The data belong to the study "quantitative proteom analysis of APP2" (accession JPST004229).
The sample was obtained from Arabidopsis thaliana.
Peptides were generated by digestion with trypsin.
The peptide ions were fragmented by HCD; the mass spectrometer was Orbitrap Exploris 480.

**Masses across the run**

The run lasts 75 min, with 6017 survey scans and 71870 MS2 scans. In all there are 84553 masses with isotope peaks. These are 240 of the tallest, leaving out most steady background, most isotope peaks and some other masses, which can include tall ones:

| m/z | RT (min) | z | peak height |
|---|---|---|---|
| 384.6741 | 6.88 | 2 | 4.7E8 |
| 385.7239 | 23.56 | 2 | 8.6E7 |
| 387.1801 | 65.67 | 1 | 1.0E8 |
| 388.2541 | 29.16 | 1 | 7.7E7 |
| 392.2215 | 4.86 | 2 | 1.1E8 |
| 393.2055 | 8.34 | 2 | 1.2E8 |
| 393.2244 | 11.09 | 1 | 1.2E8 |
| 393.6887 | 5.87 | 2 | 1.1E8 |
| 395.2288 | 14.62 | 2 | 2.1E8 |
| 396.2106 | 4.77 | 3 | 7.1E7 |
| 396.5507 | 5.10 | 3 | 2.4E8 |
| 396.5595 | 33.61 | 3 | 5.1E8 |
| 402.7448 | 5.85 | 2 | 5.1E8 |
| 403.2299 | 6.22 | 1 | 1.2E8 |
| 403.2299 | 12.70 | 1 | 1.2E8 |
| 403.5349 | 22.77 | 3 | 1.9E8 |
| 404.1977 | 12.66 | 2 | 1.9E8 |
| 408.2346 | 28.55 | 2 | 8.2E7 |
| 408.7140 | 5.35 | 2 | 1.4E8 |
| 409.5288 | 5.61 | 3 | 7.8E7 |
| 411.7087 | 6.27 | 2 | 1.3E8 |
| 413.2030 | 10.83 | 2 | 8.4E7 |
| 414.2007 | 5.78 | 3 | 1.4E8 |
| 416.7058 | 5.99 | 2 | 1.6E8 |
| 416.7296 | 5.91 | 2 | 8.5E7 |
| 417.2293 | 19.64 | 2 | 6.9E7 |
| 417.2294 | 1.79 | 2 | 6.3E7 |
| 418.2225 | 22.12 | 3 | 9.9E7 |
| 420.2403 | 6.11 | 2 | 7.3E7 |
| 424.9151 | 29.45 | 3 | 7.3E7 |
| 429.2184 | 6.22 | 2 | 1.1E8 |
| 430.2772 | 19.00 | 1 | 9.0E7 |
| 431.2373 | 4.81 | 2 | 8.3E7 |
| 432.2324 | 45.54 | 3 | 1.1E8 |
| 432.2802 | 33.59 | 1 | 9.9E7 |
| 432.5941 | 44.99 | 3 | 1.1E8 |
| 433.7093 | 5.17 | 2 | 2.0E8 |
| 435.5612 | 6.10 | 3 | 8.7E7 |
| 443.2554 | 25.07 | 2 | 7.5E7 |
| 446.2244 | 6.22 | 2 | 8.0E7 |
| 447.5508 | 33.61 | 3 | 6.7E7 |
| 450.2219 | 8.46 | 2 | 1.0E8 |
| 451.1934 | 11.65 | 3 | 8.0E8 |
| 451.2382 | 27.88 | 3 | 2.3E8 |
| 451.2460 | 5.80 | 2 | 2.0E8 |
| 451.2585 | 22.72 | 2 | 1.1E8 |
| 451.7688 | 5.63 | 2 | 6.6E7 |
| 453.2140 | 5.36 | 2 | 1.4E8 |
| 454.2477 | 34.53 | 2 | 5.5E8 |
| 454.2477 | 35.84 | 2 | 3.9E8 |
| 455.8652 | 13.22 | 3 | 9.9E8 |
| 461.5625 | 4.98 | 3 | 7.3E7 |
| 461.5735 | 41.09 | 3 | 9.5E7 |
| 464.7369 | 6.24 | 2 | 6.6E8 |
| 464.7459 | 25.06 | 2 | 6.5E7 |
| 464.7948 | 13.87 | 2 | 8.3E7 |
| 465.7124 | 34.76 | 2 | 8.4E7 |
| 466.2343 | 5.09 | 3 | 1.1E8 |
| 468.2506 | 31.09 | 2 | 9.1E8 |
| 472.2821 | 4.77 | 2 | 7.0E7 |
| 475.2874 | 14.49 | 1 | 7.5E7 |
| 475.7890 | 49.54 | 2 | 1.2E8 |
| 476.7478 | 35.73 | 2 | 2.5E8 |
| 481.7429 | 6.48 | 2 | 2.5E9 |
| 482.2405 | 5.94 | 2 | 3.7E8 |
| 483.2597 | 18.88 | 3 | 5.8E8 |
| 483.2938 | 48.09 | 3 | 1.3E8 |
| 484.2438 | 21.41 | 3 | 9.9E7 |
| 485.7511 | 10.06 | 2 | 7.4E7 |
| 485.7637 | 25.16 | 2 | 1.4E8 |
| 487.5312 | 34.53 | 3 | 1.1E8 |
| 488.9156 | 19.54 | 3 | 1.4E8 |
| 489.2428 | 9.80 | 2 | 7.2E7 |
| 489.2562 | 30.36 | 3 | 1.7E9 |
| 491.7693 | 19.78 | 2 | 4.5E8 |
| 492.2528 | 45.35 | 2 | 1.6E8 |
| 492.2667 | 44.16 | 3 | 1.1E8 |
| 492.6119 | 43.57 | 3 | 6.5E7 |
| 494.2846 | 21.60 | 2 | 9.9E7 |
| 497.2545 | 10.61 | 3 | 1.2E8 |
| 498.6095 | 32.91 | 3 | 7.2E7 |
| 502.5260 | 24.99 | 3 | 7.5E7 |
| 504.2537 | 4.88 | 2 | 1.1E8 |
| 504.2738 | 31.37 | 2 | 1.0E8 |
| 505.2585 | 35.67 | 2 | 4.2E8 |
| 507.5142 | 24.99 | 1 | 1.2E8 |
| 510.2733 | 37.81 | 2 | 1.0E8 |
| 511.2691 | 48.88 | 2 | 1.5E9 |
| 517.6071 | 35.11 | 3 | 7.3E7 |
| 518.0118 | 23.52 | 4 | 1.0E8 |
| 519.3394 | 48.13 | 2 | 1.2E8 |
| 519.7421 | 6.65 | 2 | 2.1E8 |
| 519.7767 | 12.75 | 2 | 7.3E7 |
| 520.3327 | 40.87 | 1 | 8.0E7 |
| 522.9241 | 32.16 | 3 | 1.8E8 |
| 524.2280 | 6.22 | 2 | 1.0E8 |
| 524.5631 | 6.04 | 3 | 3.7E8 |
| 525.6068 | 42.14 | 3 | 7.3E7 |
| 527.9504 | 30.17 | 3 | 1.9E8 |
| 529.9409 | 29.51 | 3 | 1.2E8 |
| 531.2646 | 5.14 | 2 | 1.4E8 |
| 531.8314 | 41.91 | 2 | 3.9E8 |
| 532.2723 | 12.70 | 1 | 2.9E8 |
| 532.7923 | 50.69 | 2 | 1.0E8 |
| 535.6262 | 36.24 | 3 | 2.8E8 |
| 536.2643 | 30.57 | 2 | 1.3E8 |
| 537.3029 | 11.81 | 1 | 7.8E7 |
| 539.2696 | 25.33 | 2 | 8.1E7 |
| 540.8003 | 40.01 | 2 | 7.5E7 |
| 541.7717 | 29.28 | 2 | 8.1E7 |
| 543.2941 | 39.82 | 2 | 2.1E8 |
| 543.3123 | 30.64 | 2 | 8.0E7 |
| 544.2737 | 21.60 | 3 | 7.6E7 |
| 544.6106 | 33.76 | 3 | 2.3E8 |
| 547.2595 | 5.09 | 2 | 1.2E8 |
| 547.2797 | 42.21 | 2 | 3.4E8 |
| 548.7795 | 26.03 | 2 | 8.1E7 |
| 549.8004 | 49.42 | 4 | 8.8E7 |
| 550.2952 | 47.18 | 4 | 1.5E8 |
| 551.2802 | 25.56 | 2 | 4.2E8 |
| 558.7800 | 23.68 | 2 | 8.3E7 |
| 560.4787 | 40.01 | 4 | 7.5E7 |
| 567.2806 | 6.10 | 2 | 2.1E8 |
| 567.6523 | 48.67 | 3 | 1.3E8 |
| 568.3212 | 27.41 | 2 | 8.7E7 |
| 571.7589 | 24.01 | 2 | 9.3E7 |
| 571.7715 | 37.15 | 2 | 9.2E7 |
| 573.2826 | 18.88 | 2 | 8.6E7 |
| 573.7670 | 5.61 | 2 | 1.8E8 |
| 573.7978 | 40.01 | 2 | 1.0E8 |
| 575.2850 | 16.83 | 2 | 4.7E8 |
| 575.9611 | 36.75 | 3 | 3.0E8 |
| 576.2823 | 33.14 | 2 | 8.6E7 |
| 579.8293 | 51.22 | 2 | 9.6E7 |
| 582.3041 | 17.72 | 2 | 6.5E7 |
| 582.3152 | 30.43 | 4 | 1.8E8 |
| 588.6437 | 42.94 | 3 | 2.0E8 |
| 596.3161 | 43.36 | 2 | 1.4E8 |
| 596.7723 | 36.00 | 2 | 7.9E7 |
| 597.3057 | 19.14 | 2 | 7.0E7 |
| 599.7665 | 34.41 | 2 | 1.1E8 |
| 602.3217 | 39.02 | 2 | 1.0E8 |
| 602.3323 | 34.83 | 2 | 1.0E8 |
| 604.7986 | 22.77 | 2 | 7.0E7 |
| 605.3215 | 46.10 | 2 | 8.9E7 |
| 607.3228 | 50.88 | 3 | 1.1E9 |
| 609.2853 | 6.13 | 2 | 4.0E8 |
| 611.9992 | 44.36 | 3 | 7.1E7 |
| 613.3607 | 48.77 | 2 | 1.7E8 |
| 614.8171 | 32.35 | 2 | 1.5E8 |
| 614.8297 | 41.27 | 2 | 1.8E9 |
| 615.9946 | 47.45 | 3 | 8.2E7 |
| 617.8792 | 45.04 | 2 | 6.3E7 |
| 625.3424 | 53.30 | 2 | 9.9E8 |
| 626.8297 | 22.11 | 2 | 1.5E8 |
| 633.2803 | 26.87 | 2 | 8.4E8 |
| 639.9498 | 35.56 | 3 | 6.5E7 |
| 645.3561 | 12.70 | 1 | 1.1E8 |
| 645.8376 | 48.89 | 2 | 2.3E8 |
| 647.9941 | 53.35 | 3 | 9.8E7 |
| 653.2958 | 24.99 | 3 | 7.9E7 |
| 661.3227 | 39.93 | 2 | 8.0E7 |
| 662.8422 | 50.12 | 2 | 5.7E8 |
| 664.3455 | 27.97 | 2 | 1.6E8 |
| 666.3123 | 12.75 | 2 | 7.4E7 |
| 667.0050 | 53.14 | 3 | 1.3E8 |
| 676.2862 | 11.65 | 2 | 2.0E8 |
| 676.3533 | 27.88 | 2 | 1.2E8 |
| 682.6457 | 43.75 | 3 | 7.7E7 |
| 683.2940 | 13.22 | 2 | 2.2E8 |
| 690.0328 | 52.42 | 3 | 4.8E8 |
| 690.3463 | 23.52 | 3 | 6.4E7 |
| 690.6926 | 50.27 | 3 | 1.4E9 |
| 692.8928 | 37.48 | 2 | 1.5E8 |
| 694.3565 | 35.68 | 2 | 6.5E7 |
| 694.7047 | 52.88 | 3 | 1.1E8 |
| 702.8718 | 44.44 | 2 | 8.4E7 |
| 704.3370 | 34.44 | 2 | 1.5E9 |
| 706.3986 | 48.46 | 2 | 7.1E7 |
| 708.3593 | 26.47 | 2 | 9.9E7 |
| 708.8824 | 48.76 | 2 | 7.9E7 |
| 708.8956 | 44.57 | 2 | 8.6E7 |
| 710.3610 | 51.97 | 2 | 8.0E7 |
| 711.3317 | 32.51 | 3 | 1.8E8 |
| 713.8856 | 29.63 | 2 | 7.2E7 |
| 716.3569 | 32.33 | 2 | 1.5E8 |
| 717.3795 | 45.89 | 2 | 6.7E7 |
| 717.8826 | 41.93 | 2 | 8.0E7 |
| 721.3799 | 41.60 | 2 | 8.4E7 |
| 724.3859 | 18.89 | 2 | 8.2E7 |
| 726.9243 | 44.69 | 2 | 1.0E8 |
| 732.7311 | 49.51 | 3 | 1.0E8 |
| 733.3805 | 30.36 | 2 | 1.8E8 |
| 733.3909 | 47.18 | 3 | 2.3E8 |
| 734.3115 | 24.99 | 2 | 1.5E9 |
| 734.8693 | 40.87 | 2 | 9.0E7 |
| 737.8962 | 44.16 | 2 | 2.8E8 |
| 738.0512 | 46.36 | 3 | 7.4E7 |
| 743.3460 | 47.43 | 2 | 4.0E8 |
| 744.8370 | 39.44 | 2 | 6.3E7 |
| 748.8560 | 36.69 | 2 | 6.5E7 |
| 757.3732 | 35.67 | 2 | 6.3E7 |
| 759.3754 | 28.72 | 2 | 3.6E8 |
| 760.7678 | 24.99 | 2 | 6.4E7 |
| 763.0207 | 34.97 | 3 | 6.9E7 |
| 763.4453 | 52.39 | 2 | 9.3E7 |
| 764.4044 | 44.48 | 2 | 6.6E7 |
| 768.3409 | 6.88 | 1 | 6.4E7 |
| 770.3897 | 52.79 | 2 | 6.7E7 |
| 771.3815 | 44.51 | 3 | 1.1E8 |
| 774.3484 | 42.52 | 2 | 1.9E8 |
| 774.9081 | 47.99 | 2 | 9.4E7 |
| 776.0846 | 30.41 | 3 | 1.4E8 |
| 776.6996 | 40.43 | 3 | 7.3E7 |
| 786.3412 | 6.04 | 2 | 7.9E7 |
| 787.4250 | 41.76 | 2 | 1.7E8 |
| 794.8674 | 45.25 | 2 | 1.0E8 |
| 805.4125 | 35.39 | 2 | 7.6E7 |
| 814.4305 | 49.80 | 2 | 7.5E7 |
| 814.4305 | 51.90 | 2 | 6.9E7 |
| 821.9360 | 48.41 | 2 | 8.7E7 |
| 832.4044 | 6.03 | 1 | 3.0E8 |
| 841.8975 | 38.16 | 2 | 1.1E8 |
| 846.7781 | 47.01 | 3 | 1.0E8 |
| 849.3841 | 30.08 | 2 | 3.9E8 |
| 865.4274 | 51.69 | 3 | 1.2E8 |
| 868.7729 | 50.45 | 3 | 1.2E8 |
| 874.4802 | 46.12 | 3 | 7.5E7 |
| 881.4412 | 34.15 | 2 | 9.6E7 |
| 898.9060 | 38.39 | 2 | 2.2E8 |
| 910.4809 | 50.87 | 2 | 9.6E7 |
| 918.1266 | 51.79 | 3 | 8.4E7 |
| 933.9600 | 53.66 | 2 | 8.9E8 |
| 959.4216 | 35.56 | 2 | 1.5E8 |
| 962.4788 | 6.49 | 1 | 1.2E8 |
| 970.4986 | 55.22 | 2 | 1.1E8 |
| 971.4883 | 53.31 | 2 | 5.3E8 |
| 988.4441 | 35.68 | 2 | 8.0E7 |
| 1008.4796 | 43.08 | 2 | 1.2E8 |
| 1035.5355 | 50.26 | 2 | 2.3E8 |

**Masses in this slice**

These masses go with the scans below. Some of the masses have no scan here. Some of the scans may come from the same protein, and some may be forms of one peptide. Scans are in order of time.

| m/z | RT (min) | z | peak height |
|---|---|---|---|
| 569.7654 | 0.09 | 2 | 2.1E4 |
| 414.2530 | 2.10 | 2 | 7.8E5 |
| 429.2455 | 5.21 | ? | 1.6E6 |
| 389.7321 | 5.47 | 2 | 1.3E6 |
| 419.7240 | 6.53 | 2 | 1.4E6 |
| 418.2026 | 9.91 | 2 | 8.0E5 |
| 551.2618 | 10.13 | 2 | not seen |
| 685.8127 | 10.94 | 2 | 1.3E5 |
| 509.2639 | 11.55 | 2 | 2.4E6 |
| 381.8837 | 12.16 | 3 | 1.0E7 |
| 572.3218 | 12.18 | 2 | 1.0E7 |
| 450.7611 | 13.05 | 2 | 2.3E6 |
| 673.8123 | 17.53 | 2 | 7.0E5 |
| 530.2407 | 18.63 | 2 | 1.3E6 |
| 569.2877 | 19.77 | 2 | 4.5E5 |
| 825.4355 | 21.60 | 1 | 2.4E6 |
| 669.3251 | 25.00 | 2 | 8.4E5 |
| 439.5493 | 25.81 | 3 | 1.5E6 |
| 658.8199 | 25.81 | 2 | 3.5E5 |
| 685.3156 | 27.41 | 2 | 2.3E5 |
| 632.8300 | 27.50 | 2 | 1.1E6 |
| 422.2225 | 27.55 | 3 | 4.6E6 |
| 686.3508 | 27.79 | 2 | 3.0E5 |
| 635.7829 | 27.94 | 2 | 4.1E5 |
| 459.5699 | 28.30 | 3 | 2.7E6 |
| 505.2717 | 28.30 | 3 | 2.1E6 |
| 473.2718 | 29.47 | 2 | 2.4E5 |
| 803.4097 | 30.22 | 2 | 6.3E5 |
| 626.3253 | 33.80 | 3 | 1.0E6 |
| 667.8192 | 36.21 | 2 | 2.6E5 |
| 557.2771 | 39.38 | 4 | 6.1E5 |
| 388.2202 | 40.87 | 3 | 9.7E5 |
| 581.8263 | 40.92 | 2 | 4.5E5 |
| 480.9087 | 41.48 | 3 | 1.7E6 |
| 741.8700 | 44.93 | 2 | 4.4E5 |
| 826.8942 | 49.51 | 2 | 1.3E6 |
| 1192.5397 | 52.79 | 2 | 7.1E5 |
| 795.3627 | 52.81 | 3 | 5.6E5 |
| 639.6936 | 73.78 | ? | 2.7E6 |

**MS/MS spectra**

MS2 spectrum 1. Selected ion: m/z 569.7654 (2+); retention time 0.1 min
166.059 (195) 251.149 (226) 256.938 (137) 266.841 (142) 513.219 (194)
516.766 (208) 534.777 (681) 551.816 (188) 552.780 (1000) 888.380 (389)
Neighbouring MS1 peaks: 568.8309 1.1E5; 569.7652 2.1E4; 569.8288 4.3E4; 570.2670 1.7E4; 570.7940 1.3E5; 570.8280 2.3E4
Matched peaks:
b2: 251.149
y9^2: 513.219
y8: 888.380
Suggested sequence: LHNNDADSPR (about even)
From: Indole-3-glycerol phosphate synthase, chloroplastic (IGPS, P49572), if the peptide is right

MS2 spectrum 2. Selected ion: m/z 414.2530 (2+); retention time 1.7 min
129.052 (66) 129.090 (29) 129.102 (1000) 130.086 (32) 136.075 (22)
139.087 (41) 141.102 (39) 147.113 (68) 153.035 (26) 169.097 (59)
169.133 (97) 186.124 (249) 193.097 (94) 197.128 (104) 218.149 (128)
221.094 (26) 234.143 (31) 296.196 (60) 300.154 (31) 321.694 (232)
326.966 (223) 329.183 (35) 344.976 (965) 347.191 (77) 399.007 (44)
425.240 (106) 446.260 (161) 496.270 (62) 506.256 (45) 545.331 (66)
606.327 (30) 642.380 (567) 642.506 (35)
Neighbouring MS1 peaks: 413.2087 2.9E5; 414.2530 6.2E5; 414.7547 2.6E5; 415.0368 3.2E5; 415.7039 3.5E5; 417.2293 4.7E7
Matched peaks:
y1-H2O: 129.102
y1-NH3: 130.086
y1: 147.113
b2-NH3: 169.097
b2: 186.124
y2: 218.149
internal PVV: 296.196
internal VEA: 300.154
y6^2: 321.694
y3-H2O: 329.183
y3: 347.191
internal PVVE: 425.240
y4: 446.260
y5: 545.331
y6: 642.380
Suggested sequence: GKPVVEAK (almost certain)
From: Uncharacterized protein (AXX17_At1g22560, A0A178W2X9)

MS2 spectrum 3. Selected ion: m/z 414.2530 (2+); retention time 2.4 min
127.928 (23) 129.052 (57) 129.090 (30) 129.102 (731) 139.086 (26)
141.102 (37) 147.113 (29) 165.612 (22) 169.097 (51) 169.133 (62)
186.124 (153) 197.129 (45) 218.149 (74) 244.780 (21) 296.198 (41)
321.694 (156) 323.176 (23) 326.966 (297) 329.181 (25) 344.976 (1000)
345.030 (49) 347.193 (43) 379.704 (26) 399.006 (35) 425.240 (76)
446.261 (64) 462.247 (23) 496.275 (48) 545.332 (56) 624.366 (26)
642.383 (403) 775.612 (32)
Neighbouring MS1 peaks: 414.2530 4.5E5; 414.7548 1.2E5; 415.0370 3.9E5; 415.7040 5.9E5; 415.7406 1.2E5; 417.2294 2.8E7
The same precursor as scan 2. The peaks in common include scan 2's b2, y1, y2, y3, y4, y5, y6 and y6^2.
Matched peaks:
y1-H2O: 129.102
y1: 147.113
b2-NH3: 169.097
b2: 186.124
y2: 218.149
internal PVV: 296.198
y6^2: 321.694
y3-H2O: 329.181
y3: 347.193
internal PVVE: 425.240
y4: 446.261
internal PVVEA: 496.275
y5: 545.332
y6-H2O: 624.366
y6: 642.383
Suggested sequence: GKPVVEAK (almost certain)
From: Uncharacterized protein (AXX17_At1g22560, A0A178W2X9)

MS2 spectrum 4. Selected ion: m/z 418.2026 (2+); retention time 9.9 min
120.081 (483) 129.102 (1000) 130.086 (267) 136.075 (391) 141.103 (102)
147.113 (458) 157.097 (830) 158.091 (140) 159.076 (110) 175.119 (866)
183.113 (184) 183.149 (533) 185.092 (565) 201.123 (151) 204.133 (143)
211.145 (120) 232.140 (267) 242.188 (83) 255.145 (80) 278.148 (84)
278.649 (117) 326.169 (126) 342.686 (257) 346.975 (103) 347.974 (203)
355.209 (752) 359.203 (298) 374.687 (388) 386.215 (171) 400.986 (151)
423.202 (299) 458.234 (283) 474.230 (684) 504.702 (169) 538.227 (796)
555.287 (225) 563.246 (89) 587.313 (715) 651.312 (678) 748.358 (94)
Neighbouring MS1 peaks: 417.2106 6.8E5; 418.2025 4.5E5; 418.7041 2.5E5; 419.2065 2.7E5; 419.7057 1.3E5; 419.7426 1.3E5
Matched peaks:
a2: 157.097
y1-NH3: 158.091
y1: 175.119
b2: 185.092
internal PID: 326.169
y6-CH4SO^2: 342.686
y3-CH4SO: 359.203
y6^2: 374.687
y3: 423.202
y4-CH4SO: 474.230
y4: 538.227
y5-CH4SO: 587.313
y5: 651.312
y6: 748.358
Suggested sequence: SPIDTM[+15.9949]R (almost certain)
From: Hydroxyacylglutathione hydrolase cytoplasmic (GLX2-2, O24496)

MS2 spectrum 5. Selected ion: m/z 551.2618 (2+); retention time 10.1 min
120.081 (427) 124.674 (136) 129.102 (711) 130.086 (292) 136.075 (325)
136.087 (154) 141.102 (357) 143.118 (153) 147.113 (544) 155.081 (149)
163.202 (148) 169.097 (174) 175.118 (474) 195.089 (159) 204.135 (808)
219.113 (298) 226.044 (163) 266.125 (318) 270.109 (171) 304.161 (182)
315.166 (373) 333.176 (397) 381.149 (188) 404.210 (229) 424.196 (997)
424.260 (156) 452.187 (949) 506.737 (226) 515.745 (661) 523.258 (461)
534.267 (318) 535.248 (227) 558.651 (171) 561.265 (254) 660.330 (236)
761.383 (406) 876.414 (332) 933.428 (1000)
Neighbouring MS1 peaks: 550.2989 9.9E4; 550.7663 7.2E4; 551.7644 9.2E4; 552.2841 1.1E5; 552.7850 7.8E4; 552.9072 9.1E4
Matched peaks:
a2: 141.102
b2: 169.097
y1: 175.118
internal PGD: 270.109
y2: 304.161
y9-H2O^2: 506.737
y9^2: 515.745
b6-H2O: 523.258
y4: 561.265
y5: 660.330
y6: 761.383
y7: 876.414
y8: 933.428
Suggested sequence: APGDTVQEER (almost certain)
From: J domain-containing protein required for chloroplast accumulation response 1 (JAC1, Q9C9Q4)

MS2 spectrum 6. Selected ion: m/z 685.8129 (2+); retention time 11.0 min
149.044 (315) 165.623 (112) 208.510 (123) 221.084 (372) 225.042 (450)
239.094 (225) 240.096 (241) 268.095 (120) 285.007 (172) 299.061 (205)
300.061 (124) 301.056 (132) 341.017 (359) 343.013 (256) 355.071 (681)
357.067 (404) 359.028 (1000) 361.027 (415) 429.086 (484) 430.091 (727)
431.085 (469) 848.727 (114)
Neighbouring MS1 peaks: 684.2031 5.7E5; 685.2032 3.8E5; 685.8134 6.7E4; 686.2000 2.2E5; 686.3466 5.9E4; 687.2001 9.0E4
Matched peaks: -
Suggested sequence: no reliable match

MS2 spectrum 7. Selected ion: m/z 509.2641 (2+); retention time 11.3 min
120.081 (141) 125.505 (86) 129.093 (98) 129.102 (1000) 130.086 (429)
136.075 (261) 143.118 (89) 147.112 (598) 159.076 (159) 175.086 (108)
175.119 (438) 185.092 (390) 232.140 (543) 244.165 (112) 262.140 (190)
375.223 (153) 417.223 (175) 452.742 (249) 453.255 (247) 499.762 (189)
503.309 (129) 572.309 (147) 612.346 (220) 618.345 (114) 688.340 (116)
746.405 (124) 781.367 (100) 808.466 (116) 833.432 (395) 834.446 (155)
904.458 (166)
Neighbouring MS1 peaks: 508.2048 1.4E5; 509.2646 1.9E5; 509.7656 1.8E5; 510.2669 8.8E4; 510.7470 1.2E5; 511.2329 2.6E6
Matched peaks:
y1-H2O: 129.102
y1-NH3: 130.086
y1: 147.112
internal AS: 159.076
b2: 185.092
y2: 262.140
y3: 375.223
y7^2: 417.223
y8^2: 452.742
y5: 618.345
y6: 746.405
y7: 833.432
Suggested sequence: [+42.0106]-AASQDKLDK (almost certain)
From: hypothetical protein (AT9943_LOCUS4534, A0A7G2E628)

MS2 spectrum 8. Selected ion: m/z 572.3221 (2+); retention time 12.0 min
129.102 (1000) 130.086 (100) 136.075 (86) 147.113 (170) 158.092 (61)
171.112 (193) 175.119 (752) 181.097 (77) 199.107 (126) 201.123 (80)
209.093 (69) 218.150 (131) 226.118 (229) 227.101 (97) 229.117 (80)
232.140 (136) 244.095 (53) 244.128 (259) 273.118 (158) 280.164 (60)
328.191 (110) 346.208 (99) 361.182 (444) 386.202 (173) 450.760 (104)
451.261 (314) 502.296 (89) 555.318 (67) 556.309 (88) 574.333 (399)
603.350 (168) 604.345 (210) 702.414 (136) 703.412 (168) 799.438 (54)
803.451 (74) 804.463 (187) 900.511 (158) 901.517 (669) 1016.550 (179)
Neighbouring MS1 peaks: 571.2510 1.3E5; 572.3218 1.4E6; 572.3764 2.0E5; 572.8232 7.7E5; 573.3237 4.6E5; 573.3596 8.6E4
Matched peaks:
y1-H2O: 129.102
y1-NH3: 130.086
y1: 147.113
y2-NH3: 201.123
y2: 218.150
b2-H2O: 226.118
b2-NH3: 227.101
b2: 244.128
y3: 346.208
internal TGVQ: 386.202
y9^2: 450.760
y5: 502.296
y6: 603.350
y7: 702.414
y8: 803.451
y9: 900.511
Suggested sequence: KDPTVTGVQAK (almost certain)
From: Uncharacterized protein (AXX17_At1g22560, A0A178W2X9)

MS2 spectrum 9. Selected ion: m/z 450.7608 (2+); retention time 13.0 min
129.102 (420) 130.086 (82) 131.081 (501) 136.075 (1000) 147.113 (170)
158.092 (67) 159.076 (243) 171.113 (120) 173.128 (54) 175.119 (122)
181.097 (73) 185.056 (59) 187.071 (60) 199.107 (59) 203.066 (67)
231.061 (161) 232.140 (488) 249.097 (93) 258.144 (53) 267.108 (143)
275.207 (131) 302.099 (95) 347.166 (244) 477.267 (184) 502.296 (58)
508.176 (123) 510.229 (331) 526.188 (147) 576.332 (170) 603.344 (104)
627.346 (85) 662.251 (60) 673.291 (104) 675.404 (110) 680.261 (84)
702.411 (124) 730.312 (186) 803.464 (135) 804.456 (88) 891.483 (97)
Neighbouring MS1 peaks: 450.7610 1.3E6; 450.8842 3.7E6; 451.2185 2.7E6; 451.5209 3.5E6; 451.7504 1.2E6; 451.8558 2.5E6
Compared with scan 8, the neutral mass is about 243.12 Da lighter. The peaks in common include that scan's y1, y5, y6, y7 and y8.
Matched peaks:
y1-H2O: 129.102
y1-NH3: 130.086
y1: 147.113
a2: 171.113
b2-H2O: 181.097
b2: 199.107
y5: 502.296
y6: 603.344
y7: 702.411
y8: 803.464
Suggested sequence: PTVTGVQAK (highly likely)
From: Uncharacterized protein (AXX17_At1g22560, A0A178W2X9)

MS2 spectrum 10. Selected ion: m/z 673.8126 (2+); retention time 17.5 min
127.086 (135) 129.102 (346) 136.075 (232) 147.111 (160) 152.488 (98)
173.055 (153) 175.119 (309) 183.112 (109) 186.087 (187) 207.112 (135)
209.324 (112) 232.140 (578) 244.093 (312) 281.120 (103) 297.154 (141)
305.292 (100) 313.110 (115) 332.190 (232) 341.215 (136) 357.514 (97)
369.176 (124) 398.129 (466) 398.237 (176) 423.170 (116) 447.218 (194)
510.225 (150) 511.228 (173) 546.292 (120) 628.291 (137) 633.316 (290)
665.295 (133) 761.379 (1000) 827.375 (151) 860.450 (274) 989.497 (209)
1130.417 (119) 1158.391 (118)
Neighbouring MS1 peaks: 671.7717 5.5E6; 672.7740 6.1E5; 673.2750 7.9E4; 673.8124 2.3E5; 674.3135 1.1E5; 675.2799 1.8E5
Matched peaks:
y1-H2O: 129.102
y1: 147.111
b2: 173.055
b3: 244.093
y3: 332.190
y4: 447.218
y5: 546.292
y6: 633.316
p-NH3^2: 665.295
y8: 761.379
y9: 860.450
y10: 989.497
Suggested sequence: GDANEVGASVDNAK (almost certain)
From: Adenylyl cyclase-associated protein (AT9943_LOCUS17501, A0A7G2F4Q9)

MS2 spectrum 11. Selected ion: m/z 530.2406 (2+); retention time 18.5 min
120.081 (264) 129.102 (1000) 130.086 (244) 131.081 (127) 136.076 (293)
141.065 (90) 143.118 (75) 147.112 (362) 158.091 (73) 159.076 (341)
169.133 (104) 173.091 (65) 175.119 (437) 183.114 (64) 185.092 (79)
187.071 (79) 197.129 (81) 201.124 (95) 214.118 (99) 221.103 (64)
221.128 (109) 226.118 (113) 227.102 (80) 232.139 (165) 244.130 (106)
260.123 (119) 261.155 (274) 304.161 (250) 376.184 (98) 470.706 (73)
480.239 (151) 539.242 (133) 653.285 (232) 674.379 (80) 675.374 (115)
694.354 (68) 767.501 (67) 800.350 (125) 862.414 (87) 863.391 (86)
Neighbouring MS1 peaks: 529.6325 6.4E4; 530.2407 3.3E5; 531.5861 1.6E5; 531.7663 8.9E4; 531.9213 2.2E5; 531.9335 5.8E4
Matched peaks:
immonium F: 120.081
y1-H2O: 129.102
y1-NH3: 130.086
a2: 131.081
immonium Y: 136.076
b2-H2O: 141.065
y1: 147.112
b2: 159.076
y2-NH3: 244.130
b3: 260.123
y2: 261.155
y3: 376.184
y8-H2O^2: 470.706
y4: 539.242
y5: 653.285
y6: 800.350
Suggested sequence: TGTFNYDNK (almost certain)
From: UPF0548 protein At2g17695 (At2g17695, Q8GXB1)

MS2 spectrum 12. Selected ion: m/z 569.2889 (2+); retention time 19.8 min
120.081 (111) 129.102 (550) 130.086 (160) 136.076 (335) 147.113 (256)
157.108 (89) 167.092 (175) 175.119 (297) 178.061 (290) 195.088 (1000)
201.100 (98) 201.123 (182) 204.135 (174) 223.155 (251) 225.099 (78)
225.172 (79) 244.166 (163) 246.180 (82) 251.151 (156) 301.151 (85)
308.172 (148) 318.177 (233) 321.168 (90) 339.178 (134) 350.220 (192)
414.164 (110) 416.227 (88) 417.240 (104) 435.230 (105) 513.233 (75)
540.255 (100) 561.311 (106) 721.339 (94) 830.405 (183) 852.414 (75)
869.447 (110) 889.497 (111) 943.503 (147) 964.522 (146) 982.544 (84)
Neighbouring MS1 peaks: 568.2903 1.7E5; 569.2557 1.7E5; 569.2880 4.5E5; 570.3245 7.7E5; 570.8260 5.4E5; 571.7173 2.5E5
Matched peaks:
y1-H2O: 129.102
y1-NH3: 130.086
immonium Y: 136.076
y1: 147.113
a2: 167.092
b2: 195.088
internal IS: 201.123
y2: 204.135
internal HI-CO: 223.155
internal HI: 251.151
y3-NH3: 301.151
b3: 308.172
y3: 318.177
internal SYY: 414.164
internal SYYV: 513.233
b5-H2O: 540.255
y7: 830.405
Suggested sequence: GHISYYVNGK (almost certain)
From: Hydroxyacylglutathione hydrolase cytoplasmic (GLX2-2, O24496)

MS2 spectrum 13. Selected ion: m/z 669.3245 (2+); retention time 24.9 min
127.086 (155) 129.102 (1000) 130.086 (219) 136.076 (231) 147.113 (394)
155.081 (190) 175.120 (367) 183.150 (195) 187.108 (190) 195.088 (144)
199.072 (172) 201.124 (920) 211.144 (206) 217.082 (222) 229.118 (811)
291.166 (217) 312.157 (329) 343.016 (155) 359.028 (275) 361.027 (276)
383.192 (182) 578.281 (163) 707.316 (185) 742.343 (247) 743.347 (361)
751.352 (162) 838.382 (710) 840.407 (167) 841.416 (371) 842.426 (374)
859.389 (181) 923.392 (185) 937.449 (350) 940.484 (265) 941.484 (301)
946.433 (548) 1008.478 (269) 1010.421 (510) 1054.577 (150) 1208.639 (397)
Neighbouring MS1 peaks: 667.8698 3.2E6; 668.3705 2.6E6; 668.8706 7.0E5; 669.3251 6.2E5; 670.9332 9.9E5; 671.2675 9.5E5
Matched peaks:
y1-H2O: 129.102
y1-NH3: 130.086
y1: 147.113
b2-H2O: 199.072
b2: 217.082
b3-H2O: 312.157
b4-H2O: 383.192
b8-H2O: 743.347
y7: 751.352
y8: 838.382
y9: 937.449
y10: 1008.478
Suggested sequence: ESLAVSSSSVEDK (almost certain)
From: Indole-3-glycerol phosphate synthase, chloroplastic (IGPS, P49572)

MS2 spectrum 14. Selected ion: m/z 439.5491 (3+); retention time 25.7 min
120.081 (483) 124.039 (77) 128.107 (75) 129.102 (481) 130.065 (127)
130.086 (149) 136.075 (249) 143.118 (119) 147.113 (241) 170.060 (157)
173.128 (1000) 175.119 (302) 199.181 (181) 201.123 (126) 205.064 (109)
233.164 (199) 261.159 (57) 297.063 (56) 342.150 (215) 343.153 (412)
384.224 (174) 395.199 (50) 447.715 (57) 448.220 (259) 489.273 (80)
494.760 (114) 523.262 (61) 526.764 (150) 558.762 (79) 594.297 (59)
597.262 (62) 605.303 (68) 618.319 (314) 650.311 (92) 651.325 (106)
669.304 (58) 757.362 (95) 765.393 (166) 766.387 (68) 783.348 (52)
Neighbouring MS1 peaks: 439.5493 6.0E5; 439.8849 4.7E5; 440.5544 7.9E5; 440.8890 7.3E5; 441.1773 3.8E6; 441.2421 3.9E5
Matched peaks:
y1-H2O: 129.102
y1-NH3: 130.086
y1: 147.113
a2: 173.128
b2: 201.123
y4-CH4SO: 384.224
y4: 448.220
y10-CH4SO^2: 526.764
y10^2: 558.762
Suggested sequence: SIGM[+15.9949]IDHVPGM[+15.9949]K (highly likely)
From: Thiamine thiazole synthase, chloroplastic (THI1, Q38814)

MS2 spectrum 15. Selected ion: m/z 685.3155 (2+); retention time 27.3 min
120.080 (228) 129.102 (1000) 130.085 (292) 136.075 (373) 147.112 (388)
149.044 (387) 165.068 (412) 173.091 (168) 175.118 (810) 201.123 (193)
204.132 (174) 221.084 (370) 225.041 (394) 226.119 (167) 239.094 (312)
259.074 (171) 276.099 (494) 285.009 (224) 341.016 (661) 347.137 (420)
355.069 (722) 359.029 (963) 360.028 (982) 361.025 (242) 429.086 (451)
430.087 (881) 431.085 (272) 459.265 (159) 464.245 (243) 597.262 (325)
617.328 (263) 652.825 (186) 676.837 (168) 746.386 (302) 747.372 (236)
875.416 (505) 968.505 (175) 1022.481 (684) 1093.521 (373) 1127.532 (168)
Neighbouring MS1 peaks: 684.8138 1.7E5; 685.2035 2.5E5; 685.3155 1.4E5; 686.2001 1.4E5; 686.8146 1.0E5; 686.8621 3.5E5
Matched peaks:
immonium F: 120.080
y1: 175.118
b2-NH3: 259.074
b2: 276.099
b3: 347.137
y4: 459.265
y6: 617.328
y8: 875.416
y9: 1022.481
y10: 1093.521
Suggested sequence: M[+15.9949]QAFEESAGLNR with an M+1 precursor (almost certain)
From: 8-amino-7-oxononanoate synthase (MZB10.8, Q9SS82)

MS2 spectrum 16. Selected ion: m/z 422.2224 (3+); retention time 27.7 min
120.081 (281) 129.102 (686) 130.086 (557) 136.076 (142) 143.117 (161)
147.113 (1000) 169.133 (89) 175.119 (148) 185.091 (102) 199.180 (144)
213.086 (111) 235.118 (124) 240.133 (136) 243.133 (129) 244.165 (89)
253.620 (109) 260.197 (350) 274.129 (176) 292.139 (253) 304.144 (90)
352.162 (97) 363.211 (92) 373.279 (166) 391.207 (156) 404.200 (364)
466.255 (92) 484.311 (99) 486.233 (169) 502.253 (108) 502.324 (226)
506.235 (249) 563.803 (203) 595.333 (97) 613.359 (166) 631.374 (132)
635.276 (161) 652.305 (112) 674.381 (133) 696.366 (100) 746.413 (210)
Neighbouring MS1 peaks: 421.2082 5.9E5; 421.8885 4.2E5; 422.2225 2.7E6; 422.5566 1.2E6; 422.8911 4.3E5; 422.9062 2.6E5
Matched peaks:
y1-H2O: 129.102
y1-NH3: 130.086
y1: 147.113
internal PH: 235.118
internal EL: 243.133
b5^2: 253.620
y2: 260.197
b3-H2O: 274.129
b3: 292.139
internal HVD: 352.162
a4: 363.211
y3: 373.279
b4: 391.207
y4-H2O: 484.311
y4: 502.324
b5: 506.235
y5-NH3: 613.359
b6: 635.276
Suggested sequence: GPHVDEQELIK (almost certain)
From: Glyoxylate/hydroxypyruvate reductase A HPR2 (HPR2, Q9CA90)

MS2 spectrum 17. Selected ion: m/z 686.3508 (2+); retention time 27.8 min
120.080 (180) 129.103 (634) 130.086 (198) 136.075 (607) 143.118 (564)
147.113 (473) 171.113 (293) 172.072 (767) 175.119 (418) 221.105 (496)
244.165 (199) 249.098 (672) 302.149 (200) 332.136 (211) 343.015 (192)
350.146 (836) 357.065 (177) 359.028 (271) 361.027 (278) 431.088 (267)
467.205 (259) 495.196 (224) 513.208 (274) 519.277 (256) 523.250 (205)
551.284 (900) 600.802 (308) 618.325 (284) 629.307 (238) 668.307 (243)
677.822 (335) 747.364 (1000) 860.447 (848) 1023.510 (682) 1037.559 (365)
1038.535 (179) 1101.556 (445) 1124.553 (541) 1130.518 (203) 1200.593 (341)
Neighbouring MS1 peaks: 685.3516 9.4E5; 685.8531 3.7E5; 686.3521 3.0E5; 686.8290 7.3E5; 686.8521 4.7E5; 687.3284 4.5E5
Matched peaks:
y1-H2O: 129.103
y1-NH3: 130.086
y1: 147.113
b2: 172.072
y10^2: 551.284
y10-CH4SO: 1037.559
y10: 1101.556
Suggested sequence: GNVPM[+15.9949]NGTPEIVK (highly likely)
From: Protein disulfide-isomerase 2-3 (PDIL2-3, O48773)

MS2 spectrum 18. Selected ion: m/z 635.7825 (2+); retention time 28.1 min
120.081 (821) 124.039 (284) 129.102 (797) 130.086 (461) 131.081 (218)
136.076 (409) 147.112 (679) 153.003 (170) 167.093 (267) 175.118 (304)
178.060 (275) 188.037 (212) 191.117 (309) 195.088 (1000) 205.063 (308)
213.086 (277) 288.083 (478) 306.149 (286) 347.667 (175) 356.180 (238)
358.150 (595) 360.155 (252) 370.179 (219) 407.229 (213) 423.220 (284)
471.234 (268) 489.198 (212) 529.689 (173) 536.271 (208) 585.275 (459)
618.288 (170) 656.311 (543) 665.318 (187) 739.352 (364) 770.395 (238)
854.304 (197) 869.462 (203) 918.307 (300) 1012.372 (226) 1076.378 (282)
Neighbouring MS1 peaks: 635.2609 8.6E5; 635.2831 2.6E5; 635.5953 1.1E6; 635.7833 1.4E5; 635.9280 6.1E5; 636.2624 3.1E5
Matched peaks:
immonium F: 120.081
y1-H2O: 129.102
y1-NH3: 130.086
y1: 147.112
a2: 191.117
Suggested sequence: FAEEANAEFDK (about even)
From: 8-amino-7-oxononanoate synthase (MZB10.8, Q9SS82), if the peptide is right

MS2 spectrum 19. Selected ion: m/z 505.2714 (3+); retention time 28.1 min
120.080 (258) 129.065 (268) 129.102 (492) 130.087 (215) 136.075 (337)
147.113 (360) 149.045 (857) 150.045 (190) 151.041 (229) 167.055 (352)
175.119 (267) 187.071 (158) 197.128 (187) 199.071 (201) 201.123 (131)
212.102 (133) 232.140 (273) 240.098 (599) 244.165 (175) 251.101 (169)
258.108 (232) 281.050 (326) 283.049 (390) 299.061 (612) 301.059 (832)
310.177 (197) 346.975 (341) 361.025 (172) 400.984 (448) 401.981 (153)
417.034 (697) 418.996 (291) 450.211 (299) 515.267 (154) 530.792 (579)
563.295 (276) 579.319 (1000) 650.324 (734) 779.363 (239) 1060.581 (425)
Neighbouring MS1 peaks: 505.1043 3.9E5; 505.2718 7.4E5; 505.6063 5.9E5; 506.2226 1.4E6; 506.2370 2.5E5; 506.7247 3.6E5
Matched peaks:
y1-H2O: 129.102
y1-NH3: 130.087
immonium Y: 136.075
y1: 147.113
y4-NH3^2: 201.123
b2-H2O: 240.098
b2: 258.108
y9^2: 530.792
y10^2: 579.319
y9: 1060.581
Suggested sequence: EQVPPYERPALSK (highly likely)
From: Monodehydroascorbate reductase 2 (MDAR2, Q93WJ8)

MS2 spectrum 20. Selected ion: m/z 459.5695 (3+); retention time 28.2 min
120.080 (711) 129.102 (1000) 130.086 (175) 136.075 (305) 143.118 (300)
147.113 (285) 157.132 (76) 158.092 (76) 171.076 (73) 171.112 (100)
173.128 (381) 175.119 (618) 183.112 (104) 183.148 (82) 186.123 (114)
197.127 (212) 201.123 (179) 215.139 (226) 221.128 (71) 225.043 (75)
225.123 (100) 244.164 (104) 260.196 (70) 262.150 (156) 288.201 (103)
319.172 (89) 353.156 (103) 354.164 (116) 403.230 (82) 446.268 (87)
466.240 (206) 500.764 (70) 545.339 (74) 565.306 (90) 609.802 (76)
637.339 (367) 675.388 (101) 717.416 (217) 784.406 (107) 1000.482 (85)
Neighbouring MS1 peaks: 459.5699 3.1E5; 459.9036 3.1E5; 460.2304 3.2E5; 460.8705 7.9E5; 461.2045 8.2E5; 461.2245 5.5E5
Matched peaks:
immonium F: 120.080
y1-NH3: 158.092
y1: 175.119
y5^2: 319.172
y3: 403.230
y5: 637.339
y6: 784.406
y8: 1000.482
Suggested sequence: KFTSEFPHVER (almost certain)
From: Probable elongation factor 1-gamma 1 (At1g09640, O04487)

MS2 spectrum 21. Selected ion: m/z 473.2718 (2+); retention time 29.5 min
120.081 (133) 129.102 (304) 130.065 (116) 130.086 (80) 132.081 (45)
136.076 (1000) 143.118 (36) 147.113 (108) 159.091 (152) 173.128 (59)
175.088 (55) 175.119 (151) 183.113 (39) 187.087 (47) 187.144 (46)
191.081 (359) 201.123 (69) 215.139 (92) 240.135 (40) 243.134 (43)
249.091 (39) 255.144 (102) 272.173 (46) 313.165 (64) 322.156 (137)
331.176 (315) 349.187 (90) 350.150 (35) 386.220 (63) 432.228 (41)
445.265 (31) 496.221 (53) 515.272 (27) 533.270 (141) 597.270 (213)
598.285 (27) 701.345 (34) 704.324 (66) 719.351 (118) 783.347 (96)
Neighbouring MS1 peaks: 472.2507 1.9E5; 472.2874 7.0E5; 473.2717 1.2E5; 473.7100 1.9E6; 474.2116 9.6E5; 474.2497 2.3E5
Matched peaks:
y1: 175.119
a2: 215.139
b2: 243.134
Suggested sequence: ELLQSSLR (about even) / LEQLSISR (less likely)
Another sequence also explains some of the peaks.

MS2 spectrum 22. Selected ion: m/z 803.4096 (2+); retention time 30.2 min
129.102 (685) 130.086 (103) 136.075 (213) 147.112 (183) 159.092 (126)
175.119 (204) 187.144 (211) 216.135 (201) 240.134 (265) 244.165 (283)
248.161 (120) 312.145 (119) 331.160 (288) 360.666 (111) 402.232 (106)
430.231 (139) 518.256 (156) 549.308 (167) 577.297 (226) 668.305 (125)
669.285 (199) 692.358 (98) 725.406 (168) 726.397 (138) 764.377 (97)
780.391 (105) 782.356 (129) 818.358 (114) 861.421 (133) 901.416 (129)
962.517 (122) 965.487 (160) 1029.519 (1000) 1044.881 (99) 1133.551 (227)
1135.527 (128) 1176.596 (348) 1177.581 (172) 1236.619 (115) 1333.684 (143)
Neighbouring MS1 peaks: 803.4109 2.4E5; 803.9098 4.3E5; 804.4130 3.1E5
Matched peaks:
y1-H2O: 129.102
y1-NH3: 130.086
y1: 147.112
b2: 216.135
y2: 248.161
b3: 331.160
a4: 402.232
b4: 430.231
b5: 577.297
y8: 861.421
y10: 1029.519
y11: 1176.596
Suggested sequence: SKDVFPAGDQAEITK (almost certain)
From: Probable methyltransferase PMT24 (At1g29470, Q6NPR7)

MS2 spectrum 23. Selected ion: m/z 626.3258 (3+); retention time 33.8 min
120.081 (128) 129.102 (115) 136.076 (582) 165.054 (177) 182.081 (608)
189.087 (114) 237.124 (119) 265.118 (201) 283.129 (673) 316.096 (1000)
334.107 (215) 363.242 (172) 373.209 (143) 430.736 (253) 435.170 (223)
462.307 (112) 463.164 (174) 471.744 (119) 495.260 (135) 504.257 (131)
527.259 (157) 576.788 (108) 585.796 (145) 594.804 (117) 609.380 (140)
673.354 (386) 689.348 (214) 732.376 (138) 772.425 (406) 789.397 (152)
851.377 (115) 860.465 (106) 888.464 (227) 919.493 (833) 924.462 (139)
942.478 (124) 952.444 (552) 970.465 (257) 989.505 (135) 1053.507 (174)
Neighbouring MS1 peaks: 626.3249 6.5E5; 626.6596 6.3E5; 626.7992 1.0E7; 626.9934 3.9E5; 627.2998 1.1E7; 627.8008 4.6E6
Matched peaks:
a2: 189.087
y13^2: 689.348
Suggested sequence: ESLAVSSSSVEDKGNVLR (about even)
From: Indole-3-glycerol phosphate synthase, chloroplastic (IGPS, P49572), if the peptide is right

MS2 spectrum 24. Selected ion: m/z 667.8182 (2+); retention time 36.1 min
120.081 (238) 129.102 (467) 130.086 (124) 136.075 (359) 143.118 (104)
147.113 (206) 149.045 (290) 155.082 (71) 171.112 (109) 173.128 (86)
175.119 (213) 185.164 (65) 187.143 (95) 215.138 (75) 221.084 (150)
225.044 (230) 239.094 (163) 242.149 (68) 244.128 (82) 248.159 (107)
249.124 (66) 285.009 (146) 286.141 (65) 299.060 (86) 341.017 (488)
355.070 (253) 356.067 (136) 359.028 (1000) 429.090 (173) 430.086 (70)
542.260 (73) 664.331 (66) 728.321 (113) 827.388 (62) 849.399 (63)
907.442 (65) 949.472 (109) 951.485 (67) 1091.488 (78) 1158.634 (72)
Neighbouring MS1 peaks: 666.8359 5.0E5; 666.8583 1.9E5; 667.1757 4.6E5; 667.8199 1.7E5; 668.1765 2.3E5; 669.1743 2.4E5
Matched peaks:
immonium F: 120.081
y1-H2O: 129.102
y1-NH3: 130.086
immonium Y: 136.075
y1: 147.113
b3: 244.128
y2: 248.159
y4: 542.260
b7: 664.331
y6: 728.321
y7: 827.388
y9: 1091.488
Suggested sequence: SGVYTVGEFM[+15.9949]TK (almost certain)
From: CBS domain-containing protein CBSX1, chloroplastic (CBSX1, O23193)

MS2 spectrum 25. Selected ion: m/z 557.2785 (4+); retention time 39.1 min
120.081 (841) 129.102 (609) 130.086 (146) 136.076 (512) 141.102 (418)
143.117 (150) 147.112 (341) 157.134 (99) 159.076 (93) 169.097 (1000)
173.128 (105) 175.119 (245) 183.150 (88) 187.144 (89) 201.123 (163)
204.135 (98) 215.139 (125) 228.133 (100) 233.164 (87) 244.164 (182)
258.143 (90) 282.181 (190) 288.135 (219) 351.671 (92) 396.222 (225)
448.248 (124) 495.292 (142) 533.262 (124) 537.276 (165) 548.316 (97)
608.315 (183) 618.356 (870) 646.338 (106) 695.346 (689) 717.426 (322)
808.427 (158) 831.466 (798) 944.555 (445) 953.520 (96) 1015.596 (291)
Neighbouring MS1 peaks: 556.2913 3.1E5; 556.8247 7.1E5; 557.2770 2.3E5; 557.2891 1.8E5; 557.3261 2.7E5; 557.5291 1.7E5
Matched peaks:
immonium F: 120.081
y1-H2O: 129.102
y1-NH3: 130.086
immonium Y: 136.076
y1: 147.112
y2-H2O: 258.143
y5: 533.262
y6: 646.338
y9: 953.520
Suggested sequence: GPAHFGYGSGTLQGHLLAGEEK (about even)
From: UPF0548 protein At2g17695 (At2g17695, Q8GXB1), if the peptide is right
Apparently also in the isolation window: GTFISAGGFTR, charge 2, m/z 557.29; its peaks: b2 159.076, y1 175.119, y5 537.276, y6 608.315, y7 695.346, y8 808.427

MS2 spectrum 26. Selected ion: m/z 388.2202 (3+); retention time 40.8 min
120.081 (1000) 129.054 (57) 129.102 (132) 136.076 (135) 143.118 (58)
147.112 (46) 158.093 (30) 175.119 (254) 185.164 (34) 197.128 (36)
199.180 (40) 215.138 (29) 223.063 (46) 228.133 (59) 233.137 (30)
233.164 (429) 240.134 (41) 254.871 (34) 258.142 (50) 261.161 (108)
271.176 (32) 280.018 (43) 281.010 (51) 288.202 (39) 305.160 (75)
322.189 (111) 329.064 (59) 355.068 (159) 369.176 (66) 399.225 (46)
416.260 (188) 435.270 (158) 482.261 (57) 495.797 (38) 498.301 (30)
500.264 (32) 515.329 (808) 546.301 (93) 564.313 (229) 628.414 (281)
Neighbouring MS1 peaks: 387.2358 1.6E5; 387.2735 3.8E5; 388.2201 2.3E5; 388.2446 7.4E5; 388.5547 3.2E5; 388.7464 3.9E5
Matched peaks:
immonium F: 120.081
y1-NH3: 158.093
y1: 175.119
internal LF-CO: 233.164
b2-H2O: 240.134
b2: 258.142
internal LF: 261.161
y2-NH3: 305.160
y2: 322.189
b3-H2O: 369.176
y3: 435.270
b4-H2O: 482.261
b4: 500.264
y4-H2O: 546.301
y4: 564.313
Suggested sequence: EKEIVELFR (almost certain)
From: Rho-N domain-containing protein 1, chloroplastic (RHON1, Q94K75)

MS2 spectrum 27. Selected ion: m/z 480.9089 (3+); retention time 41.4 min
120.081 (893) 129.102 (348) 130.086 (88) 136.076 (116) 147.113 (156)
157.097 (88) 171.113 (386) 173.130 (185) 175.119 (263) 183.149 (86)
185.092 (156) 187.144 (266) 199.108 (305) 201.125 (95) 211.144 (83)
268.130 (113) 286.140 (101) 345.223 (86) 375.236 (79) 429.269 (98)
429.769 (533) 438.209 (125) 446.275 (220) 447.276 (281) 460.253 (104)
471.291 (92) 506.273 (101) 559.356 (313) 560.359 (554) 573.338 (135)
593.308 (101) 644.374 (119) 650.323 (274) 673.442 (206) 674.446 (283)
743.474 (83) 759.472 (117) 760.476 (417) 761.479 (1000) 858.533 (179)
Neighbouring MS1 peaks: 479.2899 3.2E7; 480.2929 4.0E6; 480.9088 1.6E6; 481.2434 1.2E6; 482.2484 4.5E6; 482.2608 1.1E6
Matched peaks:
immonium F: 120.081
y1: 175.119
a2: 187.144
y3: 506.273
y4: 593.308
y5: 650.323
Suggested sequence: TIKDEGFGSLW[+31.9898]R (about even)
From: ADP,ATP carrier protein 1, mitochondrial (AAC1, P31167), if the peptide is right

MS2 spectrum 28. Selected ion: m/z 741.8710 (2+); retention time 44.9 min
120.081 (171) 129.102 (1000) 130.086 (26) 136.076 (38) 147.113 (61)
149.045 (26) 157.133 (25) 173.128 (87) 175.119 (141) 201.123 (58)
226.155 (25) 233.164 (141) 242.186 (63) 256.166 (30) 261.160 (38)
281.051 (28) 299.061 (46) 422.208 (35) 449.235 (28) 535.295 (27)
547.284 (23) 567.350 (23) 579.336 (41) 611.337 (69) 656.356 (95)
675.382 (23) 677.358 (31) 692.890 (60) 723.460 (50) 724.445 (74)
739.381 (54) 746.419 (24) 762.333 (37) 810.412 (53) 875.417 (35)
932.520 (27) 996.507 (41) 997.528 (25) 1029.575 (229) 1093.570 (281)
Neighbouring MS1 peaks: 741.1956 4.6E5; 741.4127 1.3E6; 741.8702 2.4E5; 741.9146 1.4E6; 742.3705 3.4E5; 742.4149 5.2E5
Matched peaks:
immonium F: 120.081
y1-H2O: 129.102
y1-NH3: 130.086
y1: 147.113
a2: 173.128
b2: 201.123
y4: 449.235
y6: 677.358
Suggested sequence: SLETFEVDISNTK (highly likely)
From: Indole-3-glycerol phosphate synthase, chloroplastic (IGPS, P49572)

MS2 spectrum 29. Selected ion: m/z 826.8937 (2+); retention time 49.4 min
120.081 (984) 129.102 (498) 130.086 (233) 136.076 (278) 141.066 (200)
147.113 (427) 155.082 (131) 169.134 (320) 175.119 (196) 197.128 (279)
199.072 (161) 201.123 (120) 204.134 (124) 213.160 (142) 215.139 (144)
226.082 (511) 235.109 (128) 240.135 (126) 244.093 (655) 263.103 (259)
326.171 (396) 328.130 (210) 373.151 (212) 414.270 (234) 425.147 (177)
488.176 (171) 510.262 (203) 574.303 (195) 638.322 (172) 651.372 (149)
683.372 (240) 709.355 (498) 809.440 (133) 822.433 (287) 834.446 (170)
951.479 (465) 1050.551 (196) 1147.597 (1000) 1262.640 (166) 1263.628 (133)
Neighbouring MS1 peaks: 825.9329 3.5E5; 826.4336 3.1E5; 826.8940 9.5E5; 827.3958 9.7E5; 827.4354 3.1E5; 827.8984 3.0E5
Matched peaks:
immonium F: 120.081
y1-H2O: 129.102
y1-NH3: 130.086
immonium Y: 136.076
y1: 147.113
internal PV-CO: 169.134
internal PV: 197.128
b2-H2O: 226.082
internal AY: 235.109
b2: 244.093
internal FD: 263.103
internal PVE: 326.171
b3-H2O: 373.151
b4-H2O: 488.176
y4: 510.262
y10^2: 574.303
y5: 638.322
y6: 709.355
y7: 822.433
y8: 951.479
y9: 1050.551
y10: 1147.597
y11: 1262.640
Suggested sequence: ENFDPVEIAQAYEK (almost certain)
From: Indole-3-glycerol phosphate synthase, chloroplastic (IGPS, P49572)

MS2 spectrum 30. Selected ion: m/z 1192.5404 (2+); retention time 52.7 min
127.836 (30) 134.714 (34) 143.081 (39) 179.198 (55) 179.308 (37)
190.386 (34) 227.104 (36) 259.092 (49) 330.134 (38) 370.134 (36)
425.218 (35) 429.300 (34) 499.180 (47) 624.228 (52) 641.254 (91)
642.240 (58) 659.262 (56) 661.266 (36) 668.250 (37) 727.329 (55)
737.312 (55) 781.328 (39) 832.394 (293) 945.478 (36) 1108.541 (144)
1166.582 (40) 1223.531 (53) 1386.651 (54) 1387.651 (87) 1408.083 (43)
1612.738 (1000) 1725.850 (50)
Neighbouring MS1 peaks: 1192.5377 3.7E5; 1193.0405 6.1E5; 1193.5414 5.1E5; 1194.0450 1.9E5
Matched peaks:
b2: 143.081
internal PE: 227.104
internal EE: 259.092
y3: 425.218
b7-H2O: 641.254
b7-NH3: 642.240
b7: 659.262
y6: 832.394
y7: 945.478
y8: 1108.541
y10: 1386.651
y10 isotope: 1387.651
y12: 1612.738
y13: 1725.850
Suggested sequence: AAEEGNSIPEYDYLPYFYSR (highly likely)
From: Monodehydroascorbate reductase 2 (MDAR2, Q93WJ8)

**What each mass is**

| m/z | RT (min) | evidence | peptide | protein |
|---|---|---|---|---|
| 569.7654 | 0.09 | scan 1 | LHNNDADSPR (uncertain) | IGPS, if the peptide is right |
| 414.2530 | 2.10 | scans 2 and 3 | GKPVVEAK | Uncharacterized protein (A0A178W2X9) |
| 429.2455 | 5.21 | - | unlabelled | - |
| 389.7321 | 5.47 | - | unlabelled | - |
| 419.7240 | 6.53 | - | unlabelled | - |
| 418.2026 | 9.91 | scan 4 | SPIDTM[+15.9949]R | GLX2-2 |
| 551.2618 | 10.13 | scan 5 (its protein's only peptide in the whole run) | APGDTVQEER | JAC1 (rests on one peptide) |
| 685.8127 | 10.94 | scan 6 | unlabelled | - |
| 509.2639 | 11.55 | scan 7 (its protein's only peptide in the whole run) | [+42.0106]-AASQDKLDK | hypothetical protein (A0A7G2E628) (rests on one peptide) |
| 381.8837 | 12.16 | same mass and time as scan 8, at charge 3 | KDPTVTGVQAK | Uncharacterized protein (A0A178W2X9) |
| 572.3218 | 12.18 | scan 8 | KDPTVTGVQAK | Uncharacterized protein (A0A178W2X9) |
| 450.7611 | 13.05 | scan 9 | PTVTGVQAK | Uncharacterized protein (A0A178W2X9) |
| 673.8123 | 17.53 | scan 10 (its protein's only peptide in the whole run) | GDANEVGASVDNAK | Adenylyl cyclase-associated protein (A0A7G2F4Q9) (rests on one peptide) |
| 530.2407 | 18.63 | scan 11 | TGTFNYDNK | At2g17695 |
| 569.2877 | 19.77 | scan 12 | GHISYYVNGK | GLX2-2 |
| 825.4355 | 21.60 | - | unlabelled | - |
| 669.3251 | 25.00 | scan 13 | ESLAVSSSSVEDK | IGPS |
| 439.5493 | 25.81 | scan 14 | SIGM[+15.9949]IDHVPGM[+15.9949]K | THI1 |
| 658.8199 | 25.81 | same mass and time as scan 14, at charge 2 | SIGM[+15.9949]IDHVPGM[+15.9949]K | THI1 |
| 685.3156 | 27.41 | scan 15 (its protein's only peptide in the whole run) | M[+15.9949]QAFEESAGLNR with an M+1 precursor | MZB10.8 (rests on one peptide) |
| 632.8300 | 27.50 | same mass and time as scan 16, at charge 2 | GPHVDEQELIK | HPR2 |
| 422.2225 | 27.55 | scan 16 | GPHVDEQELIK | HPR2 |
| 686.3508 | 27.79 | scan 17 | GNVPM[+15.9949]NGTPEIVK | PDIL2-3 |
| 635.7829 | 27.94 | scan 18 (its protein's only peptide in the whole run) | FAEEANAEFDK (uncertain) | MZB10.8, if the peptide is right (rests on one peptide) |
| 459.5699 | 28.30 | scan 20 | KFTSEFPHVER | At1g09640 |
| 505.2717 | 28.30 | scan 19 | EQVPPYERPALSK | MDAR2 |
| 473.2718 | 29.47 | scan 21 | ELLQSSLR (uncertain) | - |
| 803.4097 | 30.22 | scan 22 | SKDVFPAGDQAEITK | At1g29470 |
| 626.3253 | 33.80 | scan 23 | ESLAVSSSSVEDKGNVLR (uncertain) | IGPS, if the peptide is right |
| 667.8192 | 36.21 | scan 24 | SGVYTVGEFM[+15.9949]TK | CBSX1 |
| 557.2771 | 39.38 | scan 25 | GPAHFGYGSGTLQGHLLAGEEK (uncertain) | At2g17695, if the peptide is right |
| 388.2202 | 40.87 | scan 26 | EKEIVELFR | RHON1 |
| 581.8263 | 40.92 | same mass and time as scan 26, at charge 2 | EKEIVELFR | RHON1 |
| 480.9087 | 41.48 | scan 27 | TIKDEGFGSLW[+31.9898]R (only a guess) | AAC1, if the peptide is right |
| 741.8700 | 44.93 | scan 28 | SLETFEVDISNTK | IGPS |
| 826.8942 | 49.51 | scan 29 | ENFDPVEIAQAYEK | IGPS |
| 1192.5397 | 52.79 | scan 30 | AAEEGNSIPEYDYLPYFYSR | MDAR2 |
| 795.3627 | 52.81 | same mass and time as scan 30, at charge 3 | AAEEGNSIPEYDYLPYFYSR | MDAR2 |
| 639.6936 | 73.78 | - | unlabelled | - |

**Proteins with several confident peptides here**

- Scans 2, 3, 8 and 9: 3 peptides of Uncharacterized protein (AXX17_At1g22560, A0A178W2X9). These scans cover residues 80-90 and 112-119 of its 126 residues.
- Scans 4 and 12: 2 peptides of Hydroxyacylglutathione hydrolase cytoplasmic (GLX2-2, O24496). These scans cover residues 115-124 and 241-247 of its 258 residues.
- Scans 13, 28 and 29: 3 peptides of Indole-3-glycerol phosphate synthase, chloroplastic (IGPS, P49572). These scans cover residues 60-72, 198-211 and 322-334 of its 402 residues. Scans 1 and 23 may belong here too.
- Scans 19 and 30: 2 peptides of Monodehydroascorbate reductase 2 (MDAR2, Q93WJ8). These scans cover residues 41-53 and 332-351 of its 435 residues.